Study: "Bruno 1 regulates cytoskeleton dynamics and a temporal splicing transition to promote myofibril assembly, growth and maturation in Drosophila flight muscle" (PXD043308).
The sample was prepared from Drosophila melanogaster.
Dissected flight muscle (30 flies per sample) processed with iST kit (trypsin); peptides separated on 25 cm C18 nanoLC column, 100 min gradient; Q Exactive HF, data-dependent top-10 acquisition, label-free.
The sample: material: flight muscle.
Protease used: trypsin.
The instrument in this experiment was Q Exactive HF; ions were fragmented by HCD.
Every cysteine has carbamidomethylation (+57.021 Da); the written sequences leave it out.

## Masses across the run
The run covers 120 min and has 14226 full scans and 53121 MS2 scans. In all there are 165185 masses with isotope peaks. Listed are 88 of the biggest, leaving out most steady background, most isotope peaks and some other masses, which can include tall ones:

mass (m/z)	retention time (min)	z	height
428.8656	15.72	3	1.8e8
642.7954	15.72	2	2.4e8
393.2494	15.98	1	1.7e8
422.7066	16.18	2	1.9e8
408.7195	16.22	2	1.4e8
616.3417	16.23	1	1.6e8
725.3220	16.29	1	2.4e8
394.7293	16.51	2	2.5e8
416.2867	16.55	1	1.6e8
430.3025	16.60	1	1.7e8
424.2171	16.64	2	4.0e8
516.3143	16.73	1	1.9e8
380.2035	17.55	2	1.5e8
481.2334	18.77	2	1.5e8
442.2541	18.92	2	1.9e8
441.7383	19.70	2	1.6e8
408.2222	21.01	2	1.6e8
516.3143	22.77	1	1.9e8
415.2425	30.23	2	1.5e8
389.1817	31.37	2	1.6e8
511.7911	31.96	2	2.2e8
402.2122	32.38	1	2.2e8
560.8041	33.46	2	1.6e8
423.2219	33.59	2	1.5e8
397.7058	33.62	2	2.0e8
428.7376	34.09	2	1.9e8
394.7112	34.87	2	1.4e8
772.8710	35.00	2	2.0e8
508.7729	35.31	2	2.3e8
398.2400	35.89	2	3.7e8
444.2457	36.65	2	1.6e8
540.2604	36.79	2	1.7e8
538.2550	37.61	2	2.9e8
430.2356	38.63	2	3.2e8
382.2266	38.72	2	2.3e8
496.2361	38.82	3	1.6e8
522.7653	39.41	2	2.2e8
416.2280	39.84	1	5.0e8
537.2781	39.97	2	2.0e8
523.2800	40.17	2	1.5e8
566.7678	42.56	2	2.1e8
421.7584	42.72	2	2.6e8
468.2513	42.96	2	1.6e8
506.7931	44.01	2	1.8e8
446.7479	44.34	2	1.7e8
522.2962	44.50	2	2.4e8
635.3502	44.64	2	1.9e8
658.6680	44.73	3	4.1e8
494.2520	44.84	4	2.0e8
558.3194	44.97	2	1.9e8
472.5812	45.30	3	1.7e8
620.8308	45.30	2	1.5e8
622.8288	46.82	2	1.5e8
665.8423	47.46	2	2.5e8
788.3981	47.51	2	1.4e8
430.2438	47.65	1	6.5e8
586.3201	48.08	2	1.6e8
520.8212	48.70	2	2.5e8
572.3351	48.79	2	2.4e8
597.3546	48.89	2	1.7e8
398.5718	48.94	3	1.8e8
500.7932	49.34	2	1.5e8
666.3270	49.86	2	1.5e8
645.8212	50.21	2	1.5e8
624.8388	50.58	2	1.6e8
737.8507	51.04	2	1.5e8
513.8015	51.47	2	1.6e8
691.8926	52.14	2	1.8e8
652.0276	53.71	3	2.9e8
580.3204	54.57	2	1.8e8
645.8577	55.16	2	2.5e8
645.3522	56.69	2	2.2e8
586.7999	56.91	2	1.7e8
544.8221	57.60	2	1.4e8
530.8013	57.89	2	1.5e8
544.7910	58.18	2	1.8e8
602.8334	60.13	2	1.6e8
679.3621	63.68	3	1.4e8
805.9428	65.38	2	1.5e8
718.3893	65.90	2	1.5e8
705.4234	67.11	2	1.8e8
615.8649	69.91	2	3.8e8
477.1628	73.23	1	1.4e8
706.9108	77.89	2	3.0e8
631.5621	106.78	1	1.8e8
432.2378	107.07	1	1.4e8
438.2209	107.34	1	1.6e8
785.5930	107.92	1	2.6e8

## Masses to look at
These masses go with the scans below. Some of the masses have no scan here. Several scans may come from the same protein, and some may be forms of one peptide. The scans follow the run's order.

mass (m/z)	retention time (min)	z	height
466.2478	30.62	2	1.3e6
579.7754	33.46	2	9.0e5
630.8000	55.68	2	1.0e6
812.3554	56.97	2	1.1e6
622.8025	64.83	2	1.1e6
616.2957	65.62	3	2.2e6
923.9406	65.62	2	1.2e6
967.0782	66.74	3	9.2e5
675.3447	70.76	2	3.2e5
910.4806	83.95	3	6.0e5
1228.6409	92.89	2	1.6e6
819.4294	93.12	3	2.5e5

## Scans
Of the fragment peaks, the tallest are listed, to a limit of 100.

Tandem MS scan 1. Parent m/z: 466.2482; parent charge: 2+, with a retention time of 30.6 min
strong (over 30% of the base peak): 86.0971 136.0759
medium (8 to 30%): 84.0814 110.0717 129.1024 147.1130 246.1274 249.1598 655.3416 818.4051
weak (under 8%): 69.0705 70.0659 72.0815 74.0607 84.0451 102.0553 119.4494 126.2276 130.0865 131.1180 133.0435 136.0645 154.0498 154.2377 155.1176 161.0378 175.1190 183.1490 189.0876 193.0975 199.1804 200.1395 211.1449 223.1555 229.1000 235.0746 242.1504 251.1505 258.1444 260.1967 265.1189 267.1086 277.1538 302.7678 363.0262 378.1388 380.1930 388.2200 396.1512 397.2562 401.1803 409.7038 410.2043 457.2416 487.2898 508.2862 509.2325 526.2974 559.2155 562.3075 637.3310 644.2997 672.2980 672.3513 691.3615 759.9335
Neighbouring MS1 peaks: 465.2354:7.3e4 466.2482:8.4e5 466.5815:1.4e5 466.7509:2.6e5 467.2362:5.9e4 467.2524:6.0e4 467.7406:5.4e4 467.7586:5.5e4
Best hit: IYEEHLK
Probability correct: 99%
Runners-up: -
Protein: Protein enhancer of rudimentary (e(r), Q24337)
Peak annotations:
mz,ion
147.1130,y1
260.1967,y2
397.2562,y3
526.2974,y4
655.3416,y5
818.4051,y6
409.7038,y6^2+
277.1538,b2
672.2980,b5
129.1024,y1-H2O
130.0865,y1-NH3
508.2862,y4-H2O
637.3310,y5-H2O
249.1598,a2
644.2997,a5
457.2416,p-H2O^2+
223.1555,HL-CO internal
251.1505,HL internal
267.1086,EH internal
378.1388,EEH-H2O internal
380.1930,EHL internal
396.1512,EEH internal
509.2325,EEHL internal
559.2155,YEEH internal
84.0451,imm E-H2O
84.0814,imm K-NH3
86.0971,imm L/I
102.0553,imm E
110.0717,imm H
136.0759,imm Y
410.2043,y6^2+ iso1

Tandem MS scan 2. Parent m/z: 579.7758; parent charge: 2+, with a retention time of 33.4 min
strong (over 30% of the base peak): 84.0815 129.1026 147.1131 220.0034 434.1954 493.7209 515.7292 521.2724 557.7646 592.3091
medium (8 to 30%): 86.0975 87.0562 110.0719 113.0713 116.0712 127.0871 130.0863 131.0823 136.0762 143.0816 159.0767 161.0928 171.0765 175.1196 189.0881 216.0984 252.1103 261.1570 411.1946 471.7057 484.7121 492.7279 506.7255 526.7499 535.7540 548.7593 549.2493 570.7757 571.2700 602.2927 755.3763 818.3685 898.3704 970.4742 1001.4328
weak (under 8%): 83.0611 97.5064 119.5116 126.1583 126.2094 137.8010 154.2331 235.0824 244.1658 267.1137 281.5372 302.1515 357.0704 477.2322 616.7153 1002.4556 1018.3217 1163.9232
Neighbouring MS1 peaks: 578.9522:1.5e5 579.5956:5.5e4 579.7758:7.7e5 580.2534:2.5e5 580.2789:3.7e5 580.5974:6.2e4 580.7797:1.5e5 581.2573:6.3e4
Best hit: STNTYAPYNK
Probability correct: 99%
Runners-up: -
Protein: Protein enhancer of rudimentary (e(r), Q24337)
Peak annotations:
mz,ion
147.1131,y1
261.1570,y2
521.2724,y4
592.3091,y5
755.3763,y6
970.4742,y8
189.0881,b2
129.1026,y1-H2O
130.0863,y1-NH3
477.2322,y8-NH3^2+
171.0765,b2-H2O
161.0928,a2
570.7757,p-H2O^2+
571.2700,p-NH3^2+
84.0815,imm K-NH3
87.0562,imm N
136.0762,imm Y

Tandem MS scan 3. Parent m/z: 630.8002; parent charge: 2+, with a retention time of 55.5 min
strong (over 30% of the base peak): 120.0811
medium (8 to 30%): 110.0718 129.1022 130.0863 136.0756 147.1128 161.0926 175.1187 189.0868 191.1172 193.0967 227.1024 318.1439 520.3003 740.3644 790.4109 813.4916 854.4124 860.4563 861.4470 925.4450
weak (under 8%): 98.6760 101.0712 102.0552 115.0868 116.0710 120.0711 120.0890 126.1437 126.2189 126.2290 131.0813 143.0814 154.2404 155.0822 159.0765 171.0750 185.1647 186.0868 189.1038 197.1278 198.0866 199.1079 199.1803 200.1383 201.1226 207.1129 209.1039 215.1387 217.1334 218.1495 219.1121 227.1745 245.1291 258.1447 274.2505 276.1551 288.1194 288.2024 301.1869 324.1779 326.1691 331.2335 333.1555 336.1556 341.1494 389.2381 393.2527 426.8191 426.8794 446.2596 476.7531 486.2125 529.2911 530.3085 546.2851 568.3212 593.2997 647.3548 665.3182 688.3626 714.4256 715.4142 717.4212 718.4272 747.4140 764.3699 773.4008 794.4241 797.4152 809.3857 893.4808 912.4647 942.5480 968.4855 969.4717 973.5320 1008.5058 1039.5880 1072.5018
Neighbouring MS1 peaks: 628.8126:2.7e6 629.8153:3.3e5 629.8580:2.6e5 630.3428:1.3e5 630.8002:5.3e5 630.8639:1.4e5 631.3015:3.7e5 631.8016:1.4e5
Best hit: TSFANFM[+15.9949]DIAK
Probability correct: 99%
Runners-up: -
Protein: Eukaryotic translation initiation factor 2 subunit 2 (eIF2beta, P41375)
Peak annotations:
mz,ion
147.1128,y1
218.1495,y2
331.2335,y3
446.2596,y4
593.2997,y5
740.3644,y6
854.4124,y7
925.4450,y8
189.0868,b2
336.1556,b3
129.1022,y1-H2O
130.0863,y1-NH3
200.1383,y2-H2O
201.1226,y2-NH3
790.4109,y7-CH4SO
861.4470,y8-CH4SO
171.0750,b2-H2O
318.1439,b3-H2O
161.0926,a2
333.1555,FAN internal
120.0811,imm F

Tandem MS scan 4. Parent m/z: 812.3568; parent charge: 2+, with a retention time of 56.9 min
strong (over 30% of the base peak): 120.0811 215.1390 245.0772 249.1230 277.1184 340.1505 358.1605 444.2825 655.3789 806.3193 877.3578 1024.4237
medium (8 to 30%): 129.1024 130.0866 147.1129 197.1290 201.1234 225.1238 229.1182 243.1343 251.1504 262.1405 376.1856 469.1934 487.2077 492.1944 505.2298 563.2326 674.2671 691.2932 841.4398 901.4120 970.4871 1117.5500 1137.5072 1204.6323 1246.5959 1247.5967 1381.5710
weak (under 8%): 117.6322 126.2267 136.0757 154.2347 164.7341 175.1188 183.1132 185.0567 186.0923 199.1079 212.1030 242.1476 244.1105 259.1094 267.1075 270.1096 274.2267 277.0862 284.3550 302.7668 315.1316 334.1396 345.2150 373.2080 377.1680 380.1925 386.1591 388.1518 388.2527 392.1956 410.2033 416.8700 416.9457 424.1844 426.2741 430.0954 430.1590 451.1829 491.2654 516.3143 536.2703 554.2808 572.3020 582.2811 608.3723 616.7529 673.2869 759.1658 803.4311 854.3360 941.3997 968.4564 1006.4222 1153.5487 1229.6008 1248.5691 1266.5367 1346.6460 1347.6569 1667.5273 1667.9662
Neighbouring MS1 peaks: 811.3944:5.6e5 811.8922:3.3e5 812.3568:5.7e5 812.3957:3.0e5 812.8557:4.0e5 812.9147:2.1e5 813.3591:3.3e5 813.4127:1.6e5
Best hit: ELDELFADQADDDK
Probability correct: 99%
Runners-up: -
Protein: Eukaryotic translation initiation factor 2 subunit 2 (eIF2beta, P41375)
Peak annotations:
mz,ion
147.1129,y1
262.1405,y2
377.1680,y3
492.1944,y4
563.2326,y5
691.2932,y6
806.3193,y7
877.3578,y8
1024.4237,y9
1137.5072,y10
1266.5367,y11
1381.5710,y12
243.1343,b2
358.1605,b3
487.2077,b4
129.1024,y1-H2O
130.0866,y1-NH3
673.2869,y6-H2O
674.2671,y6-NH3
1006.4222,y9-H2O
225.1238,b2-H2O
340.1505,b3-H2O
469.1934,b4-H2O
582.2811,b5-H2O
215.1390,a2
201.1234,LD-CO internal
229.1182,LD internal
245.0772,DE internal
315.1316,ADQ internal
334.1396,FAD internal
430.1590,DQAD internal
120.0811,imm F
Probably co-isolated: FEVEFEGEPNPTVK [z=2] - b2 277.1184, b3 376.1856, y4 444.2825, b4 505.2298, y6 655.3789, y8 841.4398, y9 970.4871, y10 1117.5500, y11 1246.5959

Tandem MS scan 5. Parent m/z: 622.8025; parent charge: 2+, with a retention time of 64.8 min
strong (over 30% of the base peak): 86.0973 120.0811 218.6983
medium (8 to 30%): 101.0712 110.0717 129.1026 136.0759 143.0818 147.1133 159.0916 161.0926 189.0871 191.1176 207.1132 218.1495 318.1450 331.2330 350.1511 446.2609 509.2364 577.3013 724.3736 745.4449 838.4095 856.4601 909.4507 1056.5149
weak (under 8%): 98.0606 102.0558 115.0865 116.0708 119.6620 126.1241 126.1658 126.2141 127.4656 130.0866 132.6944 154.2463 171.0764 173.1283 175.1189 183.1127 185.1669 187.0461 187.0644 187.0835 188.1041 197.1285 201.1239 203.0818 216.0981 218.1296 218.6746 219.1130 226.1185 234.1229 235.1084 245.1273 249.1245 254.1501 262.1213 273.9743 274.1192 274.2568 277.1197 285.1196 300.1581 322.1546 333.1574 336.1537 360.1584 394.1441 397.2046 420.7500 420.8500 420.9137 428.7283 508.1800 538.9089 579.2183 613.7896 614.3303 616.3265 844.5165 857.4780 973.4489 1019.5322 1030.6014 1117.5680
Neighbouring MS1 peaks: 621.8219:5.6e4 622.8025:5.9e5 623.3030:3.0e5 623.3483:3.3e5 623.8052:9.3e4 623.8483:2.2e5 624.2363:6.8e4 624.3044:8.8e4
Compared with scan 3, this peptide measures about 16.00 Da lighter. The peaks in common include that scan's b2, b3, y1, y2, y3 and y4. Shifted by that mass: scan 3's y5 to 577.3013, y6 to 724.3736, y7 to 838.4095, y8 to 909.4507.
Best hit: TSFANFMDIAK
Probability correct: 99%
Runners-up: -
Protein: Eukaryotic translation initiation factor 2 subunit 2 (eIF2beta, P41375)
Peak annotations:
mz,ion
147.1133,y1
218.1495,y2
331.2330,y3
446.2609,y4
577.3013,y5
724.3736,y6
838.4095,y7
909.4507,y8
1056.5149,y9
189.0871,b2
336.1537,b3
129.1026,y1-H2O
130.0866,y1-NH3
201.1239,y2-NH3
171.0764,b2-H2O
318.1450,b3-H2O
161.0926,a2
613.7896,p-H2O^2+
191.1176,FA-CO internal
207.1132,SF-CO internal
219.1130,FA internal
235.1084,SF internal
300.1581,DIA internal
333.1574,FAN internal
360.1584,MDI internal
394.1441,FMD internal
86.0973,imm L/I
120.0811,imm F

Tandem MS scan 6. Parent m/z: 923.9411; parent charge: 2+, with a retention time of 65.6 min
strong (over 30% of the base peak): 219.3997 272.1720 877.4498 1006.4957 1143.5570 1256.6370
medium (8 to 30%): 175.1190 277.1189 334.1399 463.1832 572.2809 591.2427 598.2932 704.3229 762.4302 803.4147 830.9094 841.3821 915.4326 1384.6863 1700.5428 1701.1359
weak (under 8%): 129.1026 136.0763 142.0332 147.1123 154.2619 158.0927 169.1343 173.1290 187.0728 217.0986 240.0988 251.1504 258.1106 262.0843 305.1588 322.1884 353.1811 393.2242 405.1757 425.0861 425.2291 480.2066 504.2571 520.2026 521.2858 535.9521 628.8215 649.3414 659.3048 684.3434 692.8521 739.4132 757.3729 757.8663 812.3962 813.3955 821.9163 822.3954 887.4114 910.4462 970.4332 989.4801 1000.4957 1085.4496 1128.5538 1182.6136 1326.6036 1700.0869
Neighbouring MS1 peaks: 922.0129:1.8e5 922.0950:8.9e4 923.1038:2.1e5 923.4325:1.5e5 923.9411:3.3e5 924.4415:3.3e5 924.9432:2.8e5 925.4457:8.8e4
Best hit: ADFEQLHEDLQQAFR
Probability correct: 99%
Runners-up: -
Protein: V-type proton ATPase catalytic subunit A isoform 2 (Vha68-2, Q27331)
Peak annotations:
mz,ion
175.1190,y1
322.1884,y2
393.2242,y3
521.2858,y4
649.3414,y5
762.4302,y6
877.4498,y7
1006.4957,y8
1143.5570,y9
572.2809,y9^2+
1256.6370,y10
628.8215,y10^2+
1384.6863,y11
692.8521,y11^2+
757.3729,y12^2+
830.9094,y13^2+
187.0728,b2
334.1399,b3
463.1832,b4
591.2427,b5
704.3229,b6
841.3821,b7
970.4332,b8
1085.4496,b9
1326.6036,b11
158.0927,y1-NH3
305.1588,y2-NH3
504.2571,y4-NH3
989.4801,y8-NH3
684.3434,y11-NH3^2+
822.3954,y13-NH3^2+
915.4326,p-NH3^2+
240.0988,EQ-H2O internal
251.1504,LH internal
258.1106,EQ internal
277.1189,FE internal
405.1757,FEQ internal
520.2026,DFEQ internal

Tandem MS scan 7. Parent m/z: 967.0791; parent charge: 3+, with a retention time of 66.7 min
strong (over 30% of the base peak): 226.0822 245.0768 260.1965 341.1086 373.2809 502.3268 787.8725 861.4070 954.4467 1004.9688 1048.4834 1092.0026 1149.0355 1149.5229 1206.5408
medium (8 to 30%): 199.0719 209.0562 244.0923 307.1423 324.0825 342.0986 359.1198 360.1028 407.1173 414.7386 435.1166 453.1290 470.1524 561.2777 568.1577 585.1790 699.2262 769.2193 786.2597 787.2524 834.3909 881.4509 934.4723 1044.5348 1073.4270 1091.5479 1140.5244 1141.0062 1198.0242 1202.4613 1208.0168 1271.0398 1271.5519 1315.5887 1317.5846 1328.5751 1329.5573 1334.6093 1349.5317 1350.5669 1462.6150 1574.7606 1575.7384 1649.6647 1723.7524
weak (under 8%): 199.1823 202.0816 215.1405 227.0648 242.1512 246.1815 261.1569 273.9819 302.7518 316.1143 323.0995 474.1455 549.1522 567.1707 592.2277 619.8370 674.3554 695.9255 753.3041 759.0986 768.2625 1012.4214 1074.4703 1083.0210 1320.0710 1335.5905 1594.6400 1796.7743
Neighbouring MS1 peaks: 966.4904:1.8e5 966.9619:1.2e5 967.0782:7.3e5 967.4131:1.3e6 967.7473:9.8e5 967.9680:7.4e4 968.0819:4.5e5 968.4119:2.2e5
Best hit: ENDEDNSSTWFGSDRDYTYDELLK
Probability correct: 99%
Runners-up: -
Protein: Eukaryotic translation initiation factor 2 subunit 2 (eIF2beta, P41375)
Peak annotations:
mz,ion
260.1965,y2
373.2809,y3
502.3268,y4
881.4509,y7
1044.5348,y8
1574.7606,y13
787.8725,y13^2+
861.4070,y14^2+
954.4467,y15^2+
1004.9688,y16^2+
1048.4834,y17^2+
1092.0026,y18^2+
1149.0355,y19^2+
1206.5408,y20^2+
1271.0398,y21^2+
1328.5751,y22^2+
244.0923,b2
359.1198,b3
1140.5244,y19-NH3^2+
1198.0242,y20-NH3^2+
1320.0710,y22-NH3^2+
226.0822,b2-H2O
227.0648,b2-NH3
341.1086,b3-H2O
342.0986,b3-NH3
470.1524,b4-H2O
585.1790,b5-H2O
699.2262,b6-H2O
786.2597,b7-H2O
787.2524,b7-NH3
202.0816,NS internal
245.0768,DE internal
360.1028,DED internal
474.1455,NDED internal
1271.5519,y21^2+ iso1

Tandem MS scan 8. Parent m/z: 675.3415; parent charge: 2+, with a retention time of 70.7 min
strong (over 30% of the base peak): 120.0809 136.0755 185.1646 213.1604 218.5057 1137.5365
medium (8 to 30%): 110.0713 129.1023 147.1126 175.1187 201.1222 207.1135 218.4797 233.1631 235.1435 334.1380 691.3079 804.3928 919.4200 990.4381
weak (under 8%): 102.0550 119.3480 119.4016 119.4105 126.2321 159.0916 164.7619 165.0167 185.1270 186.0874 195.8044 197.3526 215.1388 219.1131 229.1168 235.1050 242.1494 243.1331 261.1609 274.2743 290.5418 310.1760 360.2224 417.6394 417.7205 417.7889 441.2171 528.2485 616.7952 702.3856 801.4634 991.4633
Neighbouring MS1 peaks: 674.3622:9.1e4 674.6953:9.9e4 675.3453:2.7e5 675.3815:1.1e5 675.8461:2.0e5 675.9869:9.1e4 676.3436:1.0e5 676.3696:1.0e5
Best hit: VLFADLYSMYK
Probability correct: 99%
Runners-up: -
Protein: Myosin heavy chain 95F (jar, Q01989)
Peak annotations:
mz,ion
147.1126,y1
310.1760,y2
441.2171,y3
528.2485,y4
691.3079,y5
804.3928,y6
919.4200,y7
1137.5365,y9
213.1604,b2
360.2224,b3
129.1023,y1-H2O
616.7952,y10-H2O^2+
185.1646,a2
201.1222,DL-CO internal
219.1131,FA internal
229.1168,DL internal
233.1631,LF-CO internal
261.1609,LF internal
334.1380,FAD internal
120.0809,imm F
136.0755,imm Y

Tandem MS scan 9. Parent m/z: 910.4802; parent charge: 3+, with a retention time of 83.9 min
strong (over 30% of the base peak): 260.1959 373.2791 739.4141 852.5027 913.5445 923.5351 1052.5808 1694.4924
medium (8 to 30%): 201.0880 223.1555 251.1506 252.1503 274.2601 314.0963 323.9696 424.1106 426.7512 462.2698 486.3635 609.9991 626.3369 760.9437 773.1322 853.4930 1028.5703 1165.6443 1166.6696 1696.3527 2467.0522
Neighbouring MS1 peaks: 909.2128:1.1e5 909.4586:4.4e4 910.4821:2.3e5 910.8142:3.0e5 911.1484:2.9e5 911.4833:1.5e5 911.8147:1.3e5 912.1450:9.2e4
Best hit: HLLDFLLAELGTSGSM[+15.9949]DGNQQLIIK
Probability correct: 99%
Runners-up: -
Protein: Eukaryotic translation initiation factor 2 subunit 2 (eIF2beta, P41375)
Peak annotations:
mz,ion
260.1959,y2
373.2791,y3
486.3635,y4
913.5445,y8
1028.5703,y9
251.1506,b2
626.3369,b5
739.4141,b6
852.5027,b7
426.7512,b7^2+
923.5351,b8
462.2698,b8^2+
1052.5808,b9
1165.6443,b10
223.1555,a2
201.0880,AE internal

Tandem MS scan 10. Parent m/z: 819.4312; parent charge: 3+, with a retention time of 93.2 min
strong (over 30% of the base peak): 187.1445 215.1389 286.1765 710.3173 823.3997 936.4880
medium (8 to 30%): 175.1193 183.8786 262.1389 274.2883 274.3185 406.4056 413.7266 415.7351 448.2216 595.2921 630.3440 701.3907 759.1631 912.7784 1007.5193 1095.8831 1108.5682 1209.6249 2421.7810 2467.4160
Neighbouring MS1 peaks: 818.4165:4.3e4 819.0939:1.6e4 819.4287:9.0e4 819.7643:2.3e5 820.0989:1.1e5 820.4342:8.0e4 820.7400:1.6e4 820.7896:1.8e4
Best hit: TIAVNYTGLVNTTTAILDFWDK
Probability correct: 99%
Runners-up: -
Protein: Alcohol dehydrogenase (Adh, P00334)
Peak annotations:
mz,ion
262.1389,y2
448.2216,y3
595.2921,y4
710.3173,y5
823.3997,y6
936.4880,y7
1007.5193,y8
1108.5682,y9
1209.6249,y10
215.1389,b2
286.1765,b3
187.1445,a2

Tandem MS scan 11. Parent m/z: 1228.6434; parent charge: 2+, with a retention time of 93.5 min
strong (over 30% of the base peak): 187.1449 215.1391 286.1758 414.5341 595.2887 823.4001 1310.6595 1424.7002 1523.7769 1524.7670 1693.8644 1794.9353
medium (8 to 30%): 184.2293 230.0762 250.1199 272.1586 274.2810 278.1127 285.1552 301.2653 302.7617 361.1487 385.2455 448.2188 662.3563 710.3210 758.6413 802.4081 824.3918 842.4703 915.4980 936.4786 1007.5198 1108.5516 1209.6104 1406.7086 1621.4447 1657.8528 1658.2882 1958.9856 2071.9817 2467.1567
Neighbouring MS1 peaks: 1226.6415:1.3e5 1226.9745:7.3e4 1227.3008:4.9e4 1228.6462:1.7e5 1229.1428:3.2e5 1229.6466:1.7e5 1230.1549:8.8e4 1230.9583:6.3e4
Same neutral mass as scan 10, in a different charge state and at about the same time. Recurring here: that scan's y3, y4, y5, y6, y7, y8, y9 and y10.
Best hit: TIAVNYTGLVNTTTAILDFWDK
Probability correct: 99%
Runners-up: -
Protein: Alcohol dehydrogenase (Adh, P00334)
Peak annotations:
mz,ion
448.2188,y3
595.2887,y4
710.3210,y5
823.4001,y6
936.4786,y7
1007.5198,y8
1108.5516,y9
1209.6104,y10
1310.6595,y11
1424.7002,y12
1523.7769,y13
1693.8644,y15
1794.9353,y16
215.1391,b2
286.1758,b3
385.2455,b4
662.3563,b6
1406.7086,y12-H2O
802.4081,b8-H2O
915.4980,b9-H2O
187.1449,a2
250.1199,NY-CO internal
272.1586,TGL internal
278.1127,NY internal
285.1552,AVN internal

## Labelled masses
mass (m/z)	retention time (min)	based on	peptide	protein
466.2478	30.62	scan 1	IYEEHLK	e(r)
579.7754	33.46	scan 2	STNTYAPYNK	e(r)
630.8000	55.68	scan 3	TSFANFM[+15.9949]DIAK	eIF2beta
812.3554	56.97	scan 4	ELDELFADQADDDK	eIF2beta
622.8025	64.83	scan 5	TSFANFMDIAK	eIF2beta
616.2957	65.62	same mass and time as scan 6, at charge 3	ADFEQLHEDLQQAFR	Vha68-2
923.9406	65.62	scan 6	ADFEQLHEDLQQAFR	Vha68-2
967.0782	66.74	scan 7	ENDEDNSSTWFGSDRDYTYDELLK	eIF2beta
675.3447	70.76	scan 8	VLFADLYSMYK	jar
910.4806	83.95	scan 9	HLLDFLLAELGTSGSM[+15.9949]DGNQQLIIK	eIF2beta
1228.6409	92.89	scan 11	TIAVNYTGLVNTTTAILDFWDK	Adh
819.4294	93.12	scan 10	TIAVNYTGLVNTTTAILDFWDK	Adh

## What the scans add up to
- Scans 1 and 2: 2 peptides of Protein enhancer of rudimentary (e(r), Q24337). These scans cover residues 35-41 and 75-84 of its 104 residues.
- Scans 3, 4, 5, 7 and 9: 4 peptides of Eukaryotic translation initiation factor 2 subunit 2 (eIF2beta, P41375). These scans cover residues 119-132, 137-160, 196-206 and 214-238 of its 312 residues.